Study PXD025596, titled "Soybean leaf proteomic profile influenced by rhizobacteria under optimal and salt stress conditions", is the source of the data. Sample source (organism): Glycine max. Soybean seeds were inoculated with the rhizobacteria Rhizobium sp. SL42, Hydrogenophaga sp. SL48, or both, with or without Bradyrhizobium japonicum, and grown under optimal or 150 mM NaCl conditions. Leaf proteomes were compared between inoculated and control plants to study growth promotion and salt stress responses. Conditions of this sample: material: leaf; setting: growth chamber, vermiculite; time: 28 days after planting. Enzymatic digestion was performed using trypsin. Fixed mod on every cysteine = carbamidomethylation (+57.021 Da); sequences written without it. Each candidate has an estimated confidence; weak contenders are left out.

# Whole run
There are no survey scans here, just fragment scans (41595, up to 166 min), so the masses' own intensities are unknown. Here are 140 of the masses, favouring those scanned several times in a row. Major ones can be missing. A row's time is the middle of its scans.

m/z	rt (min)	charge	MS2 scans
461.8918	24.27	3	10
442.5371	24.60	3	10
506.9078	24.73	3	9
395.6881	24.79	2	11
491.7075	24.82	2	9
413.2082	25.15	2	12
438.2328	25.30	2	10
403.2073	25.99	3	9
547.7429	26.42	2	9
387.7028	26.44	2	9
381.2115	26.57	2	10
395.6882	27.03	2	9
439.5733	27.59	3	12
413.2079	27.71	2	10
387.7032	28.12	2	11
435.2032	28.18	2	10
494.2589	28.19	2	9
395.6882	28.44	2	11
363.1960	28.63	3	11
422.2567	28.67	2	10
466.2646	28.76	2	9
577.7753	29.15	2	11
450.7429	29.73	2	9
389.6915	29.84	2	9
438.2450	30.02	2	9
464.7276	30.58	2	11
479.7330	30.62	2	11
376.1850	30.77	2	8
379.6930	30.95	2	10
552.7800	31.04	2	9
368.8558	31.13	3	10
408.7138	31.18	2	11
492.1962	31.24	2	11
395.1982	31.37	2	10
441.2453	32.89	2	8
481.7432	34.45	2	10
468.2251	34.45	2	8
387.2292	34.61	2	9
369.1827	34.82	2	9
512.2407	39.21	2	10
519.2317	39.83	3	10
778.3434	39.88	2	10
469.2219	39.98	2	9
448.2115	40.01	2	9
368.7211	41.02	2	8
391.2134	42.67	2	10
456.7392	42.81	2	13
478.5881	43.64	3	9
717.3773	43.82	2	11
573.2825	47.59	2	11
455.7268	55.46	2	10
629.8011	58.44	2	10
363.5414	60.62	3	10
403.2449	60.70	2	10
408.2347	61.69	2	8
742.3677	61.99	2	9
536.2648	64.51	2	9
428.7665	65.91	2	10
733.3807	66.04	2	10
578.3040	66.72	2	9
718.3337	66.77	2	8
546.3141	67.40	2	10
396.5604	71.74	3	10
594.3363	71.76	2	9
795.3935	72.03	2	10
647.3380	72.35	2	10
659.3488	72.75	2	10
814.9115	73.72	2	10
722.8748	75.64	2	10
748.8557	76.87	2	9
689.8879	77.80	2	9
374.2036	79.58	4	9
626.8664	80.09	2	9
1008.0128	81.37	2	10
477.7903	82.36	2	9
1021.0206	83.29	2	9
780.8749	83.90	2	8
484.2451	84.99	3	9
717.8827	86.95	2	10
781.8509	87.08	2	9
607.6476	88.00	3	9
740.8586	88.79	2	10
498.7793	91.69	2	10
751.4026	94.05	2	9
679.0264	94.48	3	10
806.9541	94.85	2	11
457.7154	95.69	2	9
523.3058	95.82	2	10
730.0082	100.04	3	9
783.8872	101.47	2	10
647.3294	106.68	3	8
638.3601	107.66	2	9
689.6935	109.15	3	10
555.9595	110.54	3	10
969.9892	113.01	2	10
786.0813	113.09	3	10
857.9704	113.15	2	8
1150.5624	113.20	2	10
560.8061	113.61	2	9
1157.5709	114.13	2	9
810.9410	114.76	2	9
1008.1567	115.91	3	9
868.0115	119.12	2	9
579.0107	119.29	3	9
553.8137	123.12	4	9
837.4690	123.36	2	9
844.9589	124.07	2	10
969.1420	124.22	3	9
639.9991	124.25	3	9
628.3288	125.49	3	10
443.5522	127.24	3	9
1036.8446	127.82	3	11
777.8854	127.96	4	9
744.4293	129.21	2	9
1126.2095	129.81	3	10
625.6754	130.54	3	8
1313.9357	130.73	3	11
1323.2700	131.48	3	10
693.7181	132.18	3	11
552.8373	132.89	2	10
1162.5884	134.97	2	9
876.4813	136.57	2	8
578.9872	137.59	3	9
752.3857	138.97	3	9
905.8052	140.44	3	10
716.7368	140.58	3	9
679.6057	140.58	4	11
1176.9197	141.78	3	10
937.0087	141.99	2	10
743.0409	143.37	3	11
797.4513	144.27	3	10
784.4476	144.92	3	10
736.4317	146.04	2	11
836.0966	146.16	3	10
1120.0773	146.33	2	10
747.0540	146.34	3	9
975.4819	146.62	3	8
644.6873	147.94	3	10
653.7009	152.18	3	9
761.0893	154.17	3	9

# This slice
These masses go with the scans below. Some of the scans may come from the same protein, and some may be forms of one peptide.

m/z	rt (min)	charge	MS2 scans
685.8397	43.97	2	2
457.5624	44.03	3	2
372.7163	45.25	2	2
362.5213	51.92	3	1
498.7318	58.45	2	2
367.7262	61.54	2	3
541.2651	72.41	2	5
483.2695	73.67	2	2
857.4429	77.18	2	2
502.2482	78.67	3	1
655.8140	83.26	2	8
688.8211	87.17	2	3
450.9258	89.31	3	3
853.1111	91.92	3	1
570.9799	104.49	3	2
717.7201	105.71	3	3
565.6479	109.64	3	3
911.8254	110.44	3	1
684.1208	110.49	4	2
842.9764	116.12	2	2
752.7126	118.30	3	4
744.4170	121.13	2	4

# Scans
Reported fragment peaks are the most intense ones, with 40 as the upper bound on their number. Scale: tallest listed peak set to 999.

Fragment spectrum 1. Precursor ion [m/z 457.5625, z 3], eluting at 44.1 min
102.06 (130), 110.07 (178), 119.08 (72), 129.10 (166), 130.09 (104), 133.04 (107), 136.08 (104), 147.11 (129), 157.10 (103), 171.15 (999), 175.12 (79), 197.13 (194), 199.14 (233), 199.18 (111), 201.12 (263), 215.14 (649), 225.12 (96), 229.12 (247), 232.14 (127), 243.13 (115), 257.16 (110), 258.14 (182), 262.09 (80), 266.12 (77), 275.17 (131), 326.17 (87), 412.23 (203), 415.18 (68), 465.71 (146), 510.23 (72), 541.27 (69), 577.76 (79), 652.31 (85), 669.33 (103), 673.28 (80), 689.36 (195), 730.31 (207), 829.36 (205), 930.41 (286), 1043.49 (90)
Interpreted peaks: 171.15 = a2 | 215.14 = internal LT | 930.41 = y7 | 201.12 = internal VE-28 | 229.12 = internal VE | 199.14 = b2 | 829.36 = y6 | 412.23 = y3 | 197.13 = internal LT-18 | 258.14 = y2-17 | 110.07 = imm H | 129.10 = y1-18 | 465.71 = y7(2+) | 275.17 = y2 | 102.06 = imm E | 147.11 = y1 | 243.13 = internal EL | 257.16 = y2-18 | 133.04 = imm C(cam) | 130.09 = y1-17 | 669.33 = y5 | 225.12 = internal EL-18 | 1043.49 = y8 | 652.31 = y5-17 | 262.09 = internal TC | 577.76 = y9-18(2+) | 266.12 = internal HQ | 541.27 = y4 | 415.18 = y6(2+)
Proposed peptides:
1) VVELTCQEHQK	0.99
Source protein: 1-deoxy-D-xylulose-5-phosphate reductoisomerase (DXR2, I1MM97)

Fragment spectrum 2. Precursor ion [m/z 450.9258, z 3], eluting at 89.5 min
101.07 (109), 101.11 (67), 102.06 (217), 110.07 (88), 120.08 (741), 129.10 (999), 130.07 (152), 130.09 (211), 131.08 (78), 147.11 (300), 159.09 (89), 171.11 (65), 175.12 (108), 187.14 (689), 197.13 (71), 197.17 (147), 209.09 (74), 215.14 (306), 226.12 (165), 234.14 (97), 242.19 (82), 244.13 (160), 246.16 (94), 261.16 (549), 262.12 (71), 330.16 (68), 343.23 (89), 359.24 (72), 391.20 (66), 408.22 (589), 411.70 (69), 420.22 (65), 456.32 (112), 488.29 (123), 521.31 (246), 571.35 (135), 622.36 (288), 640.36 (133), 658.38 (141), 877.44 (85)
Interpreted peaks: 129.10 = y1-18 | 120.08 = imm F | 187.14 = internal IT-28 | 408.22 = y3 | 261.16 = y2 | 215.14 = internal IT | 147.11 = y1 | 622.36 = y5 | 521.31 = y4 | 130.09 = y1-17 | 244.13 = y2-17 | 658.38 = b6 | 571.35 = b5 | 640.36 = b6-18 | 456.32 = b4 | 343.23 = b3 | 877.44 = y8-18 | 242.19 = b2 | 131.08 = y2(2+) | 197.13 = internal IT-18 | 262.12 = internal FN | 330.16 = internal TID | 101.11 = a1 | 391.20 = y3-17
Proposed peptides:
1) KITIDSATLFNK	0.99
Source protein: 1-deoxy-D-xylulose-5-phosphate reductoisomerase (DXR2, I1MM97)

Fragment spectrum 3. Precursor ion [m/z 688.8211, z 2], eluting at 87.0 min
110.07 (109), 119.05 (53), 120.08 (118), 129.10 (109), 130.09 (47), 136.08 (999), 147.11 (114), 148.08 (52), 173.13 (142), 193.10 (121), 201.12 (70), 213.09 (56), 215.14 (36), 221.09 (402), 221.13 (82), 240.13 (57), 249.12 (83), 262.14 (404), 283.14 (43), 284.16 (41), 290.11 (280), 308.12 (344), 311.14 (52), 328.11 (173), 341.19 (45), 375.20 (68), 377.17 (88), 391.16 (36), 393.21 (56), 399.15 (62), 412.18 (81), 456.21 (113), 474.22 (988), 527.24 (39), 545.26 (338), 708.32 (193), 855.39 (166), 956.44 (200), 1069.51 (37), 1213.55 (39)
Interpreted peaks: 136.08 = imm Y | 474.22 = y4 | 262.14 = y2 | 221.09 = b2 | 308.12 = b3 | 545.26 = y5 | 290.11 = b3-18 | 956.44 = y8 | 708.32 = y6 | 328.11 = internal PDD | 855.39 = y7 | 173.13 = internal SL-28 | 193.10 = a2 | 120.08 = imm F | 147.11 = y1 | 456.21 = y4-18 | 129.10 = y1-18 | 377.17 = y3 | 249.12 = internal TF | 221.13 = internal TF-28 | 412.18 = internal TFY | 201.12 = internal SL | 399.15 = internal APDD | 213.09 = internal PD | 311.14 = internal FY | 130.09 = y1-17 | 283.14 = internal FY-28 | 527.24 = y5-18 | 1069.51 = y9 | 215.14 = internal LT
Proposed peptides:
1) YGSLTFYAPDDK	0.99
Source protein: 1-deoxy-D-xylulose-5-phosphate reductoisomerase (DXR2, I1MM97)

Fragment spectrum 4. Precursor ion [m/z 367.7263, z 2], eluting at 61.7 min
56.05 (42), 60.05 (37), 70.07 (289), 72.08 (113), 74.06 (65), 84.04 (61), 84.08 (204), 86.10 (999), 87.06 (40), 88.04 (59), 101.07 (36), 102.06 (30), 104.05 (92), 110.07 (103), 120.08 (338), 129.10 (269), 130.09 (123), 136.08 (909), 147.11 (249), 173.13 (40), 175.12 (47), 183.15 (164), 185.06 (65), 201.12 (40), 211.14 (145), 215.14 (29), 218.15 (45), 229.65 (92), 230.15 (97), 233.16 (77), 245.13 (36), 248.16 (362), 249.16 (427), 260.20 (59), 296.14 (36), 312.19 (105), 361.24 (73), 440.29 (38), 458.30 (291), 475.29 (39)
Interpreted peaks: 86.10 = imm L/I | 248.16 = y2 | 129.10 = y1-18 | 147.11 = y1 | 84.08 = imm K-17 | 130.09 = y1-17 | 230.15 = b2 | 361.24 = y3 | 74.06 = a1 | 201.12 = y4-17(2+) | 60.05 = imm S
Proposed peptides:
1) TKSGITK	0.45
Source protein: WAT1-related protein (GLYMA_06G149400, A0A0R0JH95), if the peptide is right

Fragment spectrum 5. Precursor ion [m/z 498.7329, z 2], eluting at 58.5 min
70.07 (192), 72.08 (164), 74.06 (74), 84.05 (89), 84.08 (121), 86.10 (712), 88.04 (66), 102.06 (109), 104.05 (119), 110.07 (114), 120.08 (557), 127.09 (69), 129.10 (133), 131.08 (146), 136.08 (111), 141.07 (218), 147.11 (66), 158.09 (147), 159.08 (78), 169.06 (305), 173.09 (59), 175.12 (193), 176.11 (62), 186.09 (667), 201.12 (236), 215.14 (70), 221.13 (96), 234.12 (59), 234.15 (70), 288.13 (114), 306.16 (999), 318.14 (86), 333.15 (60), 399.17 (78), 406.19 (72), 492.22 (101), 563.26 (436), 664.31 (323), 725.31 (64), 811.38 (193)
Interpreted peaks: 306.16 = y2 | 186.09 = b2 | 120.08 = imm F | 563.26 = y5 | 664.31 = y6 | 169.06 = b2-17 | 175.12 = y1 | 811.38 = y7 | 158.09 = a2 | 104.05 = imm M | 492.22 = y4 | 74.06 = imm T | 406.19 = y7(2+) | 88.04 = imm D | 333.15 = b3 | 173.09 = internal TA
Proposed peptides:
1) ANFTAADMR	0.99
Source protein: Thylakoid lumenal protein TL20.3, chloroplastic (LOC100805220, I1LGM5)

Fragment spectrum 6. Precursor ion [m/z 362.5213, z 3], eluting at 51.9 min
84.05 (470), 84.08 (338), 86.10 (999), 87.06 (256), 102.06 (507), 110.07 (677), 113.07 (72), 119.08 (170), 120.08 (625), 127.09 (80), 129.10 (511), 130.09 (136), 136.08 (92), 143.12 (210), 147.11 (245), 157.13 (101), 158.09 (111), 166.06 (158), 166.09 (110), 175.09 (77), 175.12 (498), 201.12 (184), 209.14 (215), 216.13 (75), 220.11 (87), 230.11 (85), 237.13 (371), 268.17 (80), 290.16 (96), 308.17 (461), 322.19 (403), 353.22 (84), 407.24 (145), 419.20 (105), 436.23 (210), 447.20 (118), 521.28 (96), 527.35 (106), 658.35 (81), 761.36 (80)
Interpreted peaks: 110.07 = imm H | 120.08 = imm F | 102.06 = imm E | 175.12 = y1 | 84.05 = imm E-18 | 308.17 = b3 | 322.19 = y2 | 87.06 = imm N | 436.23 = y3 | 143.12 = a2 | 407.24 = b4 | 158.09 = y1-17 | 419.20 = y3-17 | 521.28 = b5 | 290.16 = b3-18 | 761.36 = y6-17
Proposed peptides:
1) AVHVNENFR	0.99
Source protein: Thylakoid lumenal protein TL20.3, chloroplastic (LOC100805220, I1LGM5)

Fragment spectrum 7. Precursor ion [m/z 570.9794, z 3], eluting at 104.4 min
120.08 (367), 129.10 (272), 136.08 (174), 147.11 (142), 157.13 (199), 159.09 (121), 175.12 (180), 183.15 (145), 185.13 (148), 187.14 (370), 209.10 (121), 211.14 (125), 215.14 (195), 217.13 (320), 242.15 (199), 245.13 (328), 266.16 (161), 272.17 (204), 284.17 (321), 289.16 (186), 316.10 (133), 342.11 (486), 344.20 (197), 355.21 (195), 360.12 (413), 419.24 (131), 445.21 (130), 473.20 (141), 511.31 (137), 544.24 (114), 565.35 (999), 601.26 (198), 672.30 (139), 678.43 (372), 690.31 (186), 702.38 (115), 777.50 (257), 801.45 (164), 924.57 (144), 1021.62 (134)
Interpreted peaks: 565.35 = y5 | 360.12 = b3-18 | 678.43 = y6 | 120.08 = imm F | 245.13 = internal PF | 284.17 = y2 | 217.13 = internal PF-28 | 129.10 = y1-18 | 777.50 = y7 | 157.13 = internal IA-28 | 242.15 = internal IAG | 601.26 = b6-18 | 344.20 = internal PFV | 355.21 = y3 | 690.31 = b7 | 266.16 = y2-18 | 185.13 = internal IA | 183.15 = internal LP-28 | 924.57 = y8 | 147.11 = y1 | 473.20 = b4-18 | 672.30 = b7-18 | 511.31 = y9(2+) | 1021.62 = y9 | 419.24 = internal PLAH | 211.14 = internal LP | 209.10 = internal AH | 544.24 = b5-18
Proposed peptides:
1) ETM[+15.9949]IAGAPFVLPLAHK	0.99
Source protein: 1-deoxy-D-xylulose-5-phosphate reductoisomerase (DXR2, I1MM97)

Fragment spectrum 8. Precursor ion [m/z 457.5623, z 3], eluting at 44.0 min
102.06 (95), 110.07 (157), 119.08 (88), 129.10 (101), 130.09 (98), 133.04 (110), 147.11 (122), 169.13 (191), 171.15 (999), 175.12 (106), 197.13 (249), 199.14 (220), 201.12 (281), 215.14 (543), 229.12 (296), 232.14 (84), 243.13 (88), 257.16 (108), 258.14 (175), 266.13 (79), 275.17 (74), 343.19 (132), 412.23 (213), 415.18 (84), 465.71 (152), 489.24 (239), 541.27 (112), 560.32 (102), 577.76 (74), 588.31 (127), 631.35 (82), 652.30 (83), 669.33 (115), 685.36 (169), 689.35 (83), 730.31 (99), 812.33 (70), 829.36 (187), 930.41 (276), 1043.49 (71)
The same precursor as scan 1 and at about the same time. Recurring here: that scan's y3, y4, y5, y6, y6(2+), y7, y7(2+) and y8.
Interpreted peaks: 171.15 = a2 | 215.14 = internal LT | 229.12 = internal VE | 201.12 = internal VE-28 | 930.41 = y7 | 197.13 = internal LT-18 | 199.14 = b2 | 412.23 = y3 | 829.36 = y6 | 258.14 = y2-17 | 110.07 = imm H | 465.71 = y7(2+) | 147.11 = y1 | 669.33 = y5 | 541.27 = y4 | 133.04 = imm C(cam) | 257.16 = y2-18 | 129.10 = y1-18 | 130.09 = y1-17 | 102.06 = imm E | 243.13 = internal EL | 415.18 = y6(2+) | 652.30 = y5-17 | 266.13 = internal HQ | 275.17 = y2 | 577.76 = y9-18(2+) | 1043.49 = y8 | 812.33 = y6-17
Proposed peptides:
1) VVELTCQEHQK	0.99
Source protein: 1-deoxy-D-xylulose-5-phosphate reductoisomerase (DXR2, I1MM97)

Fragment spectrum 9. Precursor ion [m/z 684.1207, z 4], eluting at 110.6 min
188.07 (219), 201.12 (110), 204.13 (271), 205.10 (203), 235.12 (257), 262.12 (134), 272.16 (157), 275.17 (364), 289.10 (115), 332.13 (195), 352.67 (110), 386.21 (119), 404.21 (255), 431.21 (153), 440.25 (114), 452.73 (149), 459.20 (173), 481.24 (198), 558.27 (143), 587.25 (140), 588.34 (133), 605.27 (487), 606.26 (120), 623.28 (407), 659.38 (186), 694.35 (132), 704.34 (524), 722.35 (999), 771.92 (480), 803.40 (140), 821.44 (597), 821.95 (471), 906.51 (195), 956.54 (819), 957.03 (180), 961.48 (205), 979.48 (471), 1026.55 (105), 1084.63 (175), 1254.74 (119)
Interpreted peaks: 722.35 = b7 | 956.54 = y10 | 704.34 = b7-18 | 605.27 = b6-18 | 771.92 = y16(2+) | 979.48 = b10 | 623.28 = b6 | 275.17 = y3 | 204.13 = y2 | 235.12 = b2 | 404.21 = y4 | 961.48 = b10-18 | 481.24 = b10-18(2+) | 332.13 = b3-18 | 906.51 = y19(2+) | 659.38 = y7 | 957.03 = y20(2+) | 1084.63 = y11 | 452.73 = b9-18(2+) | 803.40 = b8-18 | 694.35 = a7 | 386.21 = y4-18 | 1254.74 = y13 | 289.10 = internal GCA | 440.25 = internal PTVAA | 201.12 = internal TV | 352.67 = b7-18(2+)
Proposed peptides:
1) HPDATTVVTGIVGCAGLKPTVAAIEAGK	0.99
Source protein: 1-deoxy-D-xylulose-5-phosphate reductoisomerase (DXR2, I1MM97)

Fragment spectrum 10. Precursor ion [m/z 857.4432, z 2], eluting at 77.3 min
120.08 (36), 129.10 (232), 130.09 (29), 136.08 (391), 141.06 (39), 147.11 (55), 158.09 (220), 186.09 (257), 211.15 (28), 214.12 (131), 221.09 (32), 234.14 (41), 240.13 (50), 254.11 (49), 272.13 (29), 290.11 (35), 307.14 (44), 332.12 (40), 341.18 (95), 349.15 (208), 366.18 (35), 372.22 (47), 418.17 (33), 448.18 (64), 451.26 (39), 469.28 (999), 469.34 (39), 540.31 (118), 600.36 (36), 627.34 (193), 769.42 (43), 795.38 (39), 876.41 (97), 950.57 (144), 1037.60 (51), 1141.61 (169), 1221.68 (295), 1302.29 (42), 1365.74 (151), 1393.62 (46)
Interpreted peaks: 469.28 = y4 | 136.08 = imm Y | 1221.68 = y12 | 186.09 = b2 | 129.10 = y1-18 | 158.09 = a2 | 349.15 = b3 | 627.34 = y6 | 1365.74 = y14 | 950.57 = y9 | 540.31 = y5 | 147.11 = y1 | 1037.60 = y10 | 254.11 = internal SPS-18 | 372.22 = y3 | 332.12 = b3-17 | 451.26 = y4-18 | 221.09 = internal YG | 272.13 = internal SPS | 130.09 = y1-17
Proposed peptides:
1) NAYGSPSSPLLSAPPQK	0.99
Source protein: Thylakoid lumenal protein TL20.3, chloroplastic (LOC100805220, I1LGM5)

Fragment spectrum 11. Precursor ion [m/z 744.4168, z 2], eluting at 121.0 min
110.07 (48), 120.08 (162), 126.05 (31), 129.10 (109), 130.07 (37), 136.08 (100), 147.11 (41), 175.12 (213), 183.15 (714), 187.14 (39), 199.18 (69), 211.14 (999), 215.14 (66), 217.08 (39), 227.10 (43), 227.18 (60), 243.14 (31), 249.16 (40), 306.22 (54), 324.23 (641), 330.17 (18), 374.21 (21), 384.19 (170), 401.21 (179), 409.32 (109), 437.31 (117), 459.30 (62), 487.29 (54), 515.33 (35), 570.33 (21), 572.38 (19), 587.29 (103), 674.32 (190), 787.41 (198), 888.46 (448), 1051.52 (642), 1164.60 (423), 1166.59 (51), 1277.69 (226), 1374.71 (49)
Interpreted peaks: 211.14 = b2 | 183.15 = a2 | 1051.52 = y8 | 324.23 = b3 | 888.46 = y7 | 1164.60 = y9 | 1277.69 = y10 | 175.12 = y1 | 787.41 = y6 | 674.32 = y5 | 401.21 = y3 | 384.19 = y3-17 | 437.31 = b4 | 409.32 = a4 | 587.29 = y4 | 136.08 = imm Y | 199.18 = internal LL-28 | 215.14 = internal TL | 227.18 = internal LL | 306.22 = b3-18 | 487.29 = internal PLLY | 227.10 = internal PE | 187.14 = internal TL-28
Proposed peptides:
1) LPLLYTLSWPER	0.99
Source protein: 1-deoxy-D-xylulose-5-phosphate reductoisomerase (DXR2, I1MM97)

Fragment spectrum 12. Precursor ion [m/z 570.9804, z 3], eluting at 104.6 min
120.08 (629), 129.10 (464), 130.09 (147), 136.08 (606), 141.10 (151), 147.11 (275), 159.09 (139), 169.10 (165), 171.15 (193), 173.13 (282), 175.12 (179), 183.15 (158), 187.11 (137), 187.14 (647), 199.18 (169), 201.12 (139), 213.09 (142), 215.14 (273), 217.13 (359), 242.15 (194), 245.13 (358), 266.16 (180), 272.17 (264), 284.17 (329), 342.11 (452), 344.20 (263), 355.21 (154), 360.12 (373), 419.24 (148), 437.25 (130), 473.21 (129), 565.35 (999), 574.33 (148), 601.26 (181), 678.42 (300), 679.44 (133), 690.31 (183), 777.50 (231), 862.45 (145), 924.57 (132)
The same precursor as scan 7 and at about the same time. Shared peaks include scan 7's b7, y1, y2, y3, y5, y6, y7 and y8.
Interpreted peaks: 565.35 = y5 | 120.08 = imm F | 129.10 = y1-18 | 360.12 = b3-18 | 284.17 = y2 | 678.42 = y6 | 147.11 = y1 | 344.20 = internal PFV | 777.50 = y7 | 242.15 = internal IAG | 690.31 = b7 | 601.26 = b6-18 | 266.16 = y2-18 | 355.21 = y3 | 419.24 = internal PLAH | 130.09 = y1-17 | 213.09 = b2-18 | 924.57 = y8 | 473.21 = b4-18
Proposed peptides:
1) ETM[+15.9949]IAGAPFVLPLAHK	0.99
Source protein: 1-deoxy-D-xylulose-5-phosphate reductoisomerase (DXR2, I1MM97)

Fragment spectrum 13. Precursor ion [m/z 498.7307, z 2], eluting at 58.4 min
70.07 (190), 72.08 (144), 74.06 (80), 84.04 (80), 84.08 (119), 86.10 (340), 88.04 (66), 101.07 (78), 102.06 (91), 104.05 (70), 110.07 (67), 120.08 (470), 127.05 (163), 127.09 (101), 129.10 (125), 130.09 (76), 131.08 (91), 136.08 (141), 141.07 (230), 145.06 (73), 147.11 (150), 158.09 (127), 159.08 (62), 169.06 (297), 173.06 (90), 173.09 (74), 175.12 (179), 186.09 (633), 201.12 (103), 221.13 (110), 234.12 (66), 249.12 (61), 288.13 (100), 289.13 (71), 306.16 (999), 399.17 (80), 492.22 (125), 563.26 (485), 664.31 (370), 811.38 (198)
The same precursor as scan 5 and at about the same time. Shared peaks include scan 5's b2, y1, y2, y4, y5, y6 and y7.
Interpreted peaks: 306.16 = y2 | 186.09 = b2 | 563.26 = y5 | 120.08 = imm F | 664.31 = y6 | 169.06 = b2-17 | 811.38 = y7 | 175.12 = y1 | 158.09 = a2 | 492.22 = y4 | 221.13 = internal FT-28 | 74.06 = imm T | 173.09 = internal TA | 289.13 = y2-17 | 104.05 = imm M | 88.04 = imm D | 249.12 = internal FT
Proposed peptides:
1) ANFTAADMR	0.99
Source protein: Thylakoid lumenal protein TL20.3, chloroplastic (LOC100805220, I1LGM5)

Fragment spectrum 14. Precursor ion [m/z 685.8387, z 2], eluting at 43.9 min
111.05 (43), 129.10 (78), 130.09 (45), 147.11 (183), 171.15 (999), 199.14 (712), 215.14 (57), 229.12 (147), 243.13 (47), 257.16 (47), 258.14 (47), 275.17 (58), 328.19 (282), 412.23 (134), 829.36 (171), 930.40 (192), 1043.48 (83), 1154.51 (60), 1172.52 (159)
Same neutral mass as scan 8, in a different charge state and at about the same time. Shared peaks include that scan's b2, y1, y2, y3, y6, y7 and y8.
Interpreted peaks: 171.15 = a2 | 199.14 = b2 | 328.19 = b3 | 930.40 = y7 | 147.11 = y1 | 829.36 = y6 | 1172.52 = y9 | 229.12 = internal VE | 412.23 = y3 | 1043.48 = y8 | 129.10 = y1-18 | 1154.51 = y9-18 | 275.17 = y2 | 215.14 = internal LT | 257.16 = y2-18 | 243.13 = internal EL | 258.14 = y2-17 | 130.09 = y1-17
Proposed peptides:
1) VVELTCQEHQK	0.99
Source protein: 1-deoxy-D-xylulose-5-phosphate reductoisomerase (DXR2, I1MM97)

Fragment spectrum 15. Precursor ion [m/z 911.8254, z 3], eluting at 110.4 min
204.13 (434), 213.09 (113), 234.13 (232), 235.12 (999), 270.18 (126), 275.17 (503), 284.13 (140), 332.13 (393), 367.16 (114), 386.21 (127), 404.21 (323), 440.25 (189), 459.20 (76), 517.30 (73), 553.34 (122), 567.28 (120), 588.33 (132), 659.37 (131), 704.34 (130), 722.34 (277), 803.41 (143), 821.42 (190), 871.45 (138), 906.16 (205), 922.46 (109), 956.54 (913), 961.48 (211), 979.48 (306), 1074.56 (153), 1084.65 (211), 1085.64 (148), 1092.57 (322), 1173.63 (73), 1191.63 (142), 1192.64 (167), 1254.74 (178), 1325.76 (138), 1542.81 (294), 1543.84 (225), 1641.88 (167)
Same neutral mass as scan 9, at another charge and at about the same time. The peaks in common include that scan's b10, y2, y3, y4, y7, y10, y11 and y13.
Interpreted peaks: 235.12 = b2 | 956.54 = y10 | 275.17 = y3 | 204.13 = y2 | 332.13 = b3-18 | 404.21 = y4 | 1092.57 = b11 | 979.48 = b10 | 1542.81 = y16 | 722.34 = b7 | 961.48 = b10-18 | 1084.65 = y11 | 906.16 = precursor-17(3+) | 821.42 = b8 | 440.25 = internal PTVAA | 1254.74 = y13 | 1641.88 = y17 | 1192.64 = y25(2+) | 1074.56 = b11-18 | 803.41 = b8-18 | 1191.63 = b12 | 284.13 = internal PDA | 1325.76 = y14 | 588.33 = y6 | 659.37 = y7 | 704.34 = b7-18 | 386.21 = y4-18 | 270.18 = internal GIV | 553.34 = internal PTVAAI | 213.09 = internal PD | 922.46 = b9 | 517.30 = y5 | 1173.63 = b12-18
Proposed peptides:
1) HPDATTVVTGIVGCAGLKPTVAAIEAGK	0.99
Source protein: 1-deoxy-D-xylulose-5-phosphate reductoisomerase (DXR2, I1MM97)

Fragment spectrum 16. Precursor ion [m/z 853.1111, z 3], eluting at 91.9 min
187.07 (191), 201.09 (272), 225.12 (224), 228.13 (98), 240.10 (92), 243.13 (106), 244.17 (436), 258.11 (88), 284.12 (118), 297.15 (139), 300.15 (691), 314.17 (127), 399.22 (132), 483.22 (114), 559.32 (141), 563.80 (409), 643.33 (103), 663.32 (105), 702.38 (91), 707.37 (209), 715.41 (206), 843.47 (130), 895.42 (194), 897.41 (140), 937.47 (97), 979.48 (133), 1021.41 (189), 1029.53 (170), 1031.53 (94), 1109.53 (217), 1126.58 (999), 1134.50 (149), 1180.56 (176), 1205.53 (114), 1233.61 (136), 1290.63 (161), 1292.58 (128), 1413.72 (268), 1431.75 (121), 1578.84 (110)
Interpreted peaks: 1126.58 = y11 | 300.15 = internal LAD | 563.80 = y11(2+) | 201.09 = b2 | 225.12 = internal EI-18 | 707.37 = b13-18(2+) | 715.41 = y7 | 187.07 = internal AD | 1029.53 = y10 | 559.32 = y5 | 979.48 = b9 | 399.22 = internal LADV | 843.47 = y8 | 314.17 = b3 | 1431.75 = b13 | 284.12 = internal PGE | 1578.84 = y15 | 243.13 = internal EI | 240.10 = internal EQ-18 | 258.11 = internal EQ
Proposed peptides:
1) EALADVDHKPEIIPGEQGVIEAAR	0.90
Source protein: 1-deoxy-D-xylulose-5-phosphate reductoisomerase (DXR2, I1MM97)

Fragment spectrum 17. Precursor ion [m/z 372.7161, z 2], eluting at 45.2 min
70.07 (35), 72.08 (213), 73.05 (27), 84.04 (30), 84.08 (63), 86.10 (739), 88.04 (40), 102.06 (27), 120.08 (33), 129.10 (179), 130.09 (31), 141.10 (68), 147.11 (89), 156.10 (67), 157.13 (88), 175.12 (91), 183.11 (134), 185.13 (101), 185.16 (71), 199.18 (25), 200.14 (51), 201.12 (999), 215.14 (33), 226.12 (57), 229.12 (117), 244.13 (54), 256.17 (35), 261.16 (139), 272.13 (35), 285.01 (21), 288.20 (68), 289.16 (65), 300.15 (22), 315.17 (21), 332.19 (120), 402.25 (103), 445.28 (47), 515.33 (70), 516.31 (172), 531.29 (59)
Interpreted peaks: 201.12 = a2 | 86.10 = imm L/I | 129.10 = y1-18 | 516.31 = y5 | 261.16 = y2 | 332.19 = y3 | 229.12 = b2 | 185.13 = internal IA | 147.11 = y1 | 157.13 = internal IA-28 | 84.08 = imm K-17 | 244.13 = y2-17 | 445.28 = y4 | 88.04 = a1 | 256.17 = internal ALA | 130.09 = y1-17 | 300.15 = b3 | 315.17 = y3-17
Proposed peptides:
1) DIALANK	0.99
Source protein: 1-deoxy-D-xylulose-5-phosphate reductoisomerase (DXR2, I1MM97)

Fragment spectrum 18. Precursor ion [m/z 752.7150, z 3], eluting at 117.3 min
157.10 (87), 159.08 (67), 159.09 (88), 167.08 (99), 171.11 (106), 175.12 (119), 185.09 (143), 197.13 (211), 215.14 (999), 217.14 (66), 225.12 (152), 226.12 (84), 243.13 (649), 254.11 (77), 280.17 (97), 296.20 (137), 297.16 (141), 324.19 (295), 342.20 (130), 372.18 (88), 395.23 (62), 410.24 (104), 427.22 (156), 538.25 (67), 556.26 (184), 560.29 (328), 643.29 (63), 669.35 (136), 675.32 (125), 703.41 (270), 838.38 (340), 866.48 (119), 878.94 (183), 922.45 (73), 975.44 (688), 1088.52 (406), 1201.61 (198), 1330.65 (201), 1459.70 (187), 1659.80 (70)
Interpreted peaks: 215.14 = a2 | 975.44 = y7 | 243.13 = b2 | 1088.52 = y8 | 838.38 = y6 | 560.29 = y4 | 324.19 = b3-18 | 1330.65 = y10 | 1201.61 = y9 | 1459.70 = y11 | 556.26 = internal PSLEE | 878.94 = y14(2+) | 427.22 = internal PSLE | 225.12 = b2-18 | 185.09 = internal SP | 669.35 = internal PSLEEI | 342.20 = b3 | 675.32 = y5 | 175.12 = y1 | 171.11 = internal VA | 167.08 = internal SP-18 | 159.09 = imm W | 372.18 = internal LEE | 157.10 = internal SP-28 | 922.45 = y15(2+) | 1659.80 = y13 | 159.08 = internal AS | 395.23 = b4-18
Proposed peptides:
1) ELVASPSLEEIIHYDQWAR	0.99
Source protein: 1-deoxy-D-xylulose-5-phosphate reductoisomerase (DXR2, I1MM97)

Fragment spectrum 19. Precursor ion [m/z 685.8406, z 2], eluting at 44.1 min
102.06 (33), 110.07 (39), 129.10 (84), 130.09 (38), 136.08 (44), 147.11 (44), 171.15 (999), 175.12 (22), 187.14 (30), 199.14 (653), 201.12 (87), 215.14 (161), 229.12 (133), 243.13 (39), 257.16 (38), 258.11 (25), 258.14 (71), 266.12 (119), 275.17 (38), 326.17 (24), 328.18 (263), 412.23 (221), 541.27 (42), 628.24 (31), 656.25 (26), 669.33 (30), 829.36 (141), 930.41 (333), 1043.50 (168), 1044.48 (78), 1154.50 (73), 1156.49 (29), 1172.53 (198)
Same neutral mass as scan 1, in a different charge state and at about the same time. Recurring here: that scan's y1, y2, y3, y4, y5, y6, y7 and y8.
Interpreted peaks: 171.15 = a2 | 199.14 = b2 | 930.41 = y7 | 328.18 = b3 | 412.23 = y3 | 1172.53 = y9 | 1043.50 = y8 | 215.14 = internal LT | 829.36 = y6 | 229.12 = internal VE | 266.12 = internal HQ | 201.12 = internal VE-28 | 129.10 = y1-18 | 258.14 = y2-17 | 147.11 = y1 | 541.27 = y4 | 110.07 = imm H | 243.13 = internal EL | 130.09 = y1-17 | 275.17 = y2 | 257.16 = y2-18 | 102.06 = imm E | 187.14 = internal LT-28 | 669.33 = y5
Proposed peptides:
1) VVELTCQEHQK	0.99
Source protein: 1-deoxy-D-xylulose-5-phosphate reductoisomerase (DXR2, I1MM97)

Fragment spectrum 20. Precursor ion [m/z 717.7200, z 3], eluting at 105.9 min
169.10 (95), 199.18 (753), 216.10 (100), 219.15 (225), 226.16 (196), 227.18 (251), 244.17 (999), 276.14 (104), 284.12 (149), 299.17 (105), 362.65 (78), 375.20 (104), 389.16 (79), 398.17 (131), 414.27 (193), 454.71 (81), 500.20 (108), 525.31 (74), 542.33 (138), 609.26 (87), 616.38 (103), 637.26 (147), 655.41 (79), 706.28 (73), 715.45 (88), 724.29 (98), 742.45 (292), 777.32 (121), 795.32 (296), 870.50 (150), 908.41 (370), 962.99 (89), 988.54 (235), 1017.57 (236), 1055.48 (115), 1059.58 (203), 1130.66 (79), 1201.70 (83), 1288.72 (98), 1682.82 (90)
Interpreted peaks: 244.17 = y2 | 199.18 = a2 | 742.45 = y7 | 227.18 = b2 | 1017.57 = y9 | 226.16 = y2-18 | 414.27 = y4 | 870.50 = y8 | 284.12 = internal PAD | 637.26 = internal PADSEH | 542.33 = y5 | 500.20 = internal PADSE | 299.17 = internal IQG | 276.14 = internal FQ | 216.10 = internal QS | 1288.72 = y12 | 169.10 = internal PA | 962.99 = y18(2+) | 1201.70 = y11 | 1130.66 = y10 | 655.41 = y6
Proposed peptides:
1) ILPADSEHSAIFQSIQGLPK	0.99
Source protein: 1-deoxy-D-xylulose-5-phosphate reductoisomerase (DXR2, I1MM97)
Another precursor seems to contribute: FVQAGSEVSALLGR [z=2] - 375.20 = b3 | 616.38 = y6 | 715.45 = y7 | 988.54 = y10 | 1059.58 = y11

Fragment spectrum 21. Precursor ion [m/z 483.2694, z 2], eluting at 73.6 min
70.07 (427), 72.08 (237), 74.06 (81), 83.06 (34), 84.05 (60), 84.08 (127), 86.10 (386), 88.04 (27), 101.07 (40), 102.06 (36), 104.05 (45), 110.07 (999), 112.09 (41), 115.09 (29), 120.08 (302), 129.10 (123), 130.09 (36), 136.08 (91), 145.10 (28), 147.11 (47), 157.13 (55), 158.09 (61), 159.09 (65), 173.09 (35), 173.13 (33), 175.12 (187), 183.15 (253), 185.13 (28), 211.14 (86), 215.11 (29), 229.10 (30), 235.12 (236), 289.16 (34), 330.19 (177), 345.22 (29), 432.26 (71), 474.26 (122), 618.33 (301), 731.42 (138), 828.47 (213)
Interpreted peaks: 110.07 = imm H | 70.07 = imm P | 86.10 = imm L/I | 618.33 = y5 | 183.15 = internal PI-28 | 235.12 = b2 | 828.47 = y7 | 175.12 = y1 | 330.19 = b3-18 | 731.42 = y6 | 474.26 = precursor-18(2+) | 211.14 = internal PI | 432.26 = y4 | 159.09 = imm W | 158.09 = y1-17 | 112.09 = imm R-17 | 345.22 = y3 | 215.11 = y2-17
Proposed peptides:
1) HPIWSLGR	0.99
Source protein: 1-deoxy-D-xylulose-5-phosphate reductoisomerase (DXR2, I1MM97)

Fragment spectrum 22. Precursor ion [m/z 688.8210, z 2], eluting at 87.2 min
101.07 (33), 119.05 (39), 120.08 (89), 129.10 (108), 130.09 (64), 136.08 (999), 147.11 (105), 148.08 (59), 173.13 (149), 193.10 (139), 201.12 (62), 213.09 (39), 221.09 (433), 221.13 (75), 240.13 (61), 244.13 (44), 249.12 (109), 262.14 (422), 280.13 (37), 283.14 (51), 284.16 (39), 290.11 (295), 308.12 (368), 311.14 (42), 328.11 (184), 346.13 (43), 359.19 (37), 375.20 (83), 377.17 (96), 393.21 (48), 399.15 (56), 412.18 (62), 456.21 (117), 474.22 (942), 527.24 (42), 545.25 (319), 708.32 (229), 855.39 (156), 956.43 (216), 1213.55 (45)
The same precursor as scan 3 and at about the same time. The peaks in common include that scan's y1, y2, y3, y4, y5, y6, y7 and y8.
Interpreted peaks: 136.08 = imm Y | 474.22 = y4 | 221.09 = b2 | 262.14 = y2 | 308.12 = b3 | 545.25 = y5 | 290.11 = b3-18 | 708.32 = y6 | 956.43 = y8 | 328.11 = internal PDD | 855.39 = y7 | 173.13 = internal SL-28 | 193.10 = a2 | 456.21 = y4-18 | 249.12 = internal TF | 129.10 = y1-18 | 147.11 = y1 | 377.17 = y3 | 120.08 = imm F | 130.09 = y1-17 | 201.12 = internal SL | 412.18 = internal TFY | 399.15 = internal APDD | 283.14 = internal FY-28 | 244.13 = y2-18 | 527.24 = y5-18 | 311.14 = internal FY | 213.09 = internal PD | 359.19 = internal GSLT | 280.13 = a3
Proposed peptides:
1) YGSLTFYAPDDK	0.99
Source protein: 1-deoxy-D-xylulose-5-phosphate reductoisomerase (DXR2, I1MM97)

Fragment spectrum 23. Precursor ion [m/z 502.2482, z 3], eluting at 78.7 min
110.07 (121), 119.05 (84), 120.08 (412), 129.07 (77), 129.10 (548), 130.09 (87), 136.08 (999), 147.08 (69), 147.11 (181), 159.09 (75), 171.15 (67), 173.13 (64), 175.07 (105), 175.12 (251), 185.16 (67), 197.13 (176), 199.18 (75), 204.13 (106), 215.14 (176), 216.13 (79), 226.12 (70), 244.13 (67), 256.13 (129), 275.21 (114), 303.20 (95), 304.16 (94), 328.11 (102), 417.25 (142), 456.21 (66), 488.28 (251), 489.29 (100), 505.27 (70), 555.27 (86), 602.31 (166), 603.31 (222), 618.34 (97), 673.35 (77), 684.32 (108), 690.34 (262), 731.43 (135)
Against scan 3, the neutral mass is about 128.10 Da heavier. Shared peaks include that scan's y1. Shifted by that mass: that scan's y3 to 505.27 (y4 here), y4 to 602.31 (y5 here), y5 to 673.35 (y6 here).
Interpreted peaks: 136.08 = imm Y | 129.10 = y1-18 | 120.08 = imm F | 147.11 = y1 | 602.31 = y5 | 275.21 = y2 | 328.11 = internal PDD | 130.09 = y1-17 | 673.35 = y6 | 505.27 = y4 | 244.13 = y4-18(2+) | 456.21 = internal PDDK
Proposed peptides:
1) YGSLTFYAPDDKK	0.90
Source protein: 1-deoxy-D-xylulose-5-phosphate reductoisomerase (DXR2, I1MM97)
Another precursor seems to contribute: EISKDEISDALER [z=3] - 175.12 = y1 | 304.16 = y2 | 417.25 = y3 | 488.28 = y4 | 603.31 = y5 | 690.34 = y6

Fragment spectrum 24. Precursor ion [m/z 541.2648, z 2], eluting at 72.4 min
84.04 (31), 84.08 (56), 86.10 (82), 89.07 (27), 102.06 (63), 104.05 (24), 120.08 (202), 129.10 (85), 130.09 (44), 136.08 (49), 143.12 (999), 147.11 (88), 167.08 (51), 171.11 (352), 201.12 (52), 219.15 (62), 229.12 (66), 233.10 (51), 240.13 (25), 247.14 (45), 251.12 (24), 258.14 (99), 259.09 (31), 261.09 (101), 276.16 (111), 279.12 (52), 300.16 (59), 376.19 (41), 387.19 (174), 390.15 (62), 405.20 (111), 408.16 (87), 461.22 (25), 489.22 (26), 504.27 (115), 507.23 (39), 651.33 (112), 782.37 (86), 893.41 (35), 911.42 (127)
Interpreted peaks: 143.12 = a2 | 171.11 = b2 | 120.08 = imm F | 387.19 = y3-18 | 911.42 = y7 | 504.27 = y4 | 651.33 = y5 | 276.16 = y2 | 405.20 = y3 | 261.09 = internal EM | 258.14 = y2-18 | 147.11 = y1 | 408.16 = internal EMF | 782.37 = y6 | 129.10 = y1-18 | 229.12 = internal VE | 102.06 = imm E | 390.15 = internal EMF-18 | 219.15 = internal FV-28 | 300.16 = b3 | 84.08 = imm K-17 | 201.12 = internal VE-28 | 279.12 = internal MF | 233.10 = internal EM-28 | 247.14 = internal FV | 130.09 = y1-17 | 376.19 = internal FVE | 507.23 = internal VEMF | 893.41 = y7-18 | 84.04 = imm E-18 | 259.09 = internal EE | 104.05 = imm M | 251.12 = internal MF-28
Proposed peptides:
1) AVEMFVEEK	0.99
Source protein: 1-deoxy-D-xylulose-5-phosphate reductoisomerase (DXR2, I1MM97)

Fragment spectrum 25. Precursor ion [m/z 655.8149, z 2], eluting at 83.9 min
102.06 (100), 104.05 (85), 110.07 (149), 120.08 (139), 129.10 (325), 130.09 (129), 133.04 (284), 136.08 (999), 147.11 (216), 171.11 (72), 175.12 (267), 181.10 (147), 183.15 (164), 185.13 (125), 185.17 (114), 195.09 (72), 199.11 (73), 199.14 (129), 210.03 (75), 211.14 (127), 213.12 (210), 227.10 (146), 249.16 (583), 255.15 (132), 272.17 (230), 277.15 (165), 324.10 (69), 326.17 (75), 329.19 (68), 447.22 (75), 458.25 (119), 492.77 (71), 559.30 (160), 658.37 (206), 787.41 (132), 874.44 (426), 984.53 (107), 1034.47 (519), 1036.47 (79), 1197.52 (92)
Interpreted peaks: 136.08 = imm Y | 249.16 = a2 | 1034.47 = y8 | 874.44 = y7 | 133.04 = imm C(cam) | 175.12 = y1 | 272.17 = y2 | 658.37 = y5 | 277.15 = b2 | 559.30 = y4 | 255.15 = y2-17 | 787.41 = y6 | 458.25 = y3 | 102.06 = imm E | 1197.52 = y9 | 324.10 = internal YC
Proposed peptides:
1) IYCSEVTWPR	0.99
Source protein: 1-deoxy-D-xylulose-5-phosphate reductoisomerase (DXR2, I1MM97)

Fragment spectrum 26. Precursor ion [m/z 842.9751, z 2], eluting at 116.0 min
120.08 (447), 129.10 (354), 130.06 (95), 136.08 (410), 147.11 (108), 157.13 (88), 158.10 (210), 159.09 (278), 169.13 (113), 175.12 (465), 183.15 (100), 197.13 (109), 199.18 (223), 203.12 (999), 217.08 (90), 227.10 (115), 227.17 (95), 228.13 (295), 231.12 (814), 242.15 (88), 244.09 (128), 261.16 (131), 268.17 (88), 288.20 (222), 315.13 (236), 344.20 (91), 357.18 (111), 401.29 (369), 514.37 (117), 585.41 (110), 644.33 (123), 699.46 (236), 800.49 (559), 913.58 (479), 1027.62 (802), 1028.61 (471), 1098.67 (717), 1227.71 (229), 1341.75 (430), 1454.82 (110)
Interpreted peaks: 203.12 = a2 | 231.12 = b2 | 1027.62 = y9 | 1098.67 = y10 | 800.49 = y7 | 913.58 = y8 | 175.12 = y1 | 1341.75 = y12 | 401.29 = y3 | 228.13 = internal LN | 699.46 = y6 | 315.13 = internal NEA | 1227.71 = y11 | 199.18 = internal IL-28 | 288.20 = y2 | 244.09 = internal NE | 514.37 = y4 | 357.18 = internal LNE | 1454.82 = y13 | 585.41 = y5 | 227.17 = internal IL | 344.20 = b3
Proposed peptides:
1) MVLNEANLTNAILLR	0.99
Source protein: Thylakoid lumenal protein TL20.3, chloroplastic (LOC100805220, I1LGM5)

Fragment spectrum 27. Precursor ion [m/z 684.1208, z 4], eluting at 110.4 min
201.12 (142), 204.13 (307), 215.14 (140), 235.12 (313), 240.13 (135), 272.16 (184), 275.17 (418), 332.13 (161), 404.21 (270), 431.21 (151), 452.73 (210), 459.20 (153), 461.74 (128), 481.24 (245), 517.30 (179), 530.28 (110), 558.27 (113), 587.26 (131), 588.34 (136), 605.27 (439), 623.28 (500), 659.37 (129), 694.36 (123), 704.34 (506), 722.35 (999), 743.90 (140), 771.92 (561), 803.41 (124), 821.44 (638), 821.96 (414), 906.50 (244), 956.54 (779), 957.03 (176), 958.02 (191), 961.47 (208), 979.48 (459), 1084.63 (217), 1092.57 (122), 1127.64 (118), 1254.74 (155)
Same neutral mass as scan 15, in a different charge state and at about the same time. The peaks in common include that scan's y3, y4, y5, y6, y7, y10, y11 and y13.
Interpreted peaks: 722.35 = b7 | 956.54 = y10 | 821.44 = y17(2+) | 771.92 = y16(2+) | 704.34 = b7-18 | 623.28 = b6 | 979.48 = b10 | 605.27 = b6-18 | 275.17 = y3 | 235.12 = b2 | 204.13 = y2 | 404.21 = y4 | 481.24 = b10-18(2+) | 906.50 = y19(2+) | 1084.63 = y11 | 452.73 = b9-18(2+) | 961.47 = b10-18 | 272.16 = internal TGI | 517.30 = y5 | 957.03 = y20(2+) | 332.13 = b3-18 | 1254.74 = y13 | 201.12 = internal TV | 588.34 = y6 | 659.37 = y7 | 461.74 = b9(2+) | 803.41 = b8-18 | 694.36 = a7 | 1092.57 = b11
Proposed peptides:
1) HPDATTVVTGIVGCAGLKPTVAAIEAGK	0.99
Source protein: 1-deoxy-D-xylulose-5-phosphate reductoisomerase (DXR2, I1MM97)

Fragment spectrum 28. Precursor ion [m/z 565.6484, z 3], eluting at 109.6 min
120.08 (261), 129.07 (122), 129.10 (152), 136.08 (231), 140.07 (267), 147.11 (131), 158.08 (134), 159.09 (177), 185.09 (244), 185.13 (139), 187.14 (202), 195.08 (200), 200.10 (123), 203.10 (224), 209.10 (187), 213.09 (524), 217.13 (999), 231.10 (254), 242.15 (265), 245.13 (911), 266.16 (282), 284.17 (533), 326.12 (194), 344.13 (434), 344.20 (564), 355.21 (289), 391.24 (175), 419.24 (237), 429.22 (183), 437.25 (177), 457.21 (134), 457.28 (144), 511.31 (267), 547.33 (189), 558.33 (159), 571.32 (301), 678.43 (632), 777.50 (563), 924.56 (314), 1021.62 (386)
Against scan 7, this peptide measures about 15.99 Da lighter. Recurring here: that scan's y1, y2, y3, y6, y7, y8, y9 and y9(2+).
Interpreted peaks: 217.13 = internal PF-28 | 245.13 = internal PF | 678.43 = y6 | 344.20 = internal PFV | 777.50 = y7 | 284.17 = y2 | 213.09 = b2-18 | 344.13 = b3-18 | 1021.62 = y9 | 924.56 = y8 | 355.21 = y3 | 266.16 = y2-18 | 511.31 = y9(2+) | 242.15 = internal IAG | 120.08 = imm F | 231.10 = b2 | 419.24 = internal PLAH | 203.10 = a2 | 209.10 = internal AH | 129.10 = y1-18 | 457.28 = internal PFVL | 185.13 = internal IA | 457.21 = b4-18 | 147.11 = y1 | 200.10 = internal AGA | 129.07 = internal AG
Proposed peptides:
1) ETMIAGAPFVLPLAHK	0.99
Source protein: 1-deoxy-D-xylulose-5-phosphate reductoisomerase (DXR2, I1MM97)

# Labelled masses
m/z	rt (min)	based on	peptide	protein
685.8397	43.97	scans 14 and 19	VVELTCQEHQK	DXR2
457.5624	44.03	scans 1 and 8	VVELTCQEHQK	DXR2
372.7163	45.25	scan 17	DIALANK	DXR2
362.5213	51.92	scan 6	AVHVNENFR	Thylakoid lumenal protein TL20.3, chloroplastic (I1LGM5)
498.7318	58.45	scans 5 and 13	ANFTAADMR	Thylakoid lumenal protein TL20.3, chloroplastic (I1LGM5)
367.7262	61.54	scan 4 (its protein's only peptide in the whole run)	TKSGITK (only a guess)	WAT1-related protein (A0A0R0JH95), if the peptide is right (rests on one peptide)
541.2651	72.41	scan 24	AVEMFVEEK	DXR2
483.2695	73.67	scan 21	HPIWSLGR	DXR2
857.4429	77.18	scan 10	NAYGSPSSPLLSAPPQK	Thylakoid lumenal protein TL20.3, chloroplastic (I1LGM5)
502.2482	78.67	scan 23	YGSLTFYAPDDKK	DXR2
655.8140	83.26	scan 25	IYCSEVTWPR	DXR2
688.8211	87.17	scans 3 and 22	YGSLTFYAPDDK	DXR2
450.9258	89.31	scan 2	KITIDSATLFNK	DXR2
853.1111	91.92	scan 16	EALADVDHKPEIIPGEQGVIEAAR	DXR2
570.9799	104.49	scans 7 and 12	ETM[+15.9949]IAGAPFVLPLAHK	DXR2
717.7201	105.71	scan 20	ILPADSEHSAIFQSIQGLPK	DXR2
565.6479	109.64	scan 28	ETMIAGAPFVLPLAHK	DXR2
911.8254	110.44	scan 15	HPDATTVVTGIVGCAGLKPTVAAIEAGK	DXR2
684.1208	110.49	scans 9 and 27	HPDATTVVTGIVGCAGLKPTVAAIEAGK	DXR2
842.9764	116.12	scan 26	MVLNEANLTNAILLR	Thylakoid lumenal protein TL20.3, chloroplastic (I1LGM5)
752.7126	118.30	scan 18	ELVASPSLEEIIHYDQWAR	DXR2
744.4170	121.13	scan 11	LPLLYTLSWPER	DXR2

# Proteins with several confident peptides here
- Scans 1, 2, 3, 7, 8, 9, 11, 12, 14, 15, 16, 17, 18, 19, 20, 21, 22, 23, 24, 25, 27 and 28: 14 peptides of 1-deoxy-D-xylulose-5-phosphate reductoisomerase (DXR2, I1MM97). These scans cover residues 139-213, 218-237, 271-290, 340-361, 367-379, 407-415 and 424-453 of its 465 residues.
- Scans 5, 6, 10, 13 and 26: 4 peptides of Thylakoid lumenal protein TL20.3, chloroplastic (LOC100805220, I1LGM5). These scans cover residues 105-113, 115-123, 160-174 and 232-248 of its 266 residues.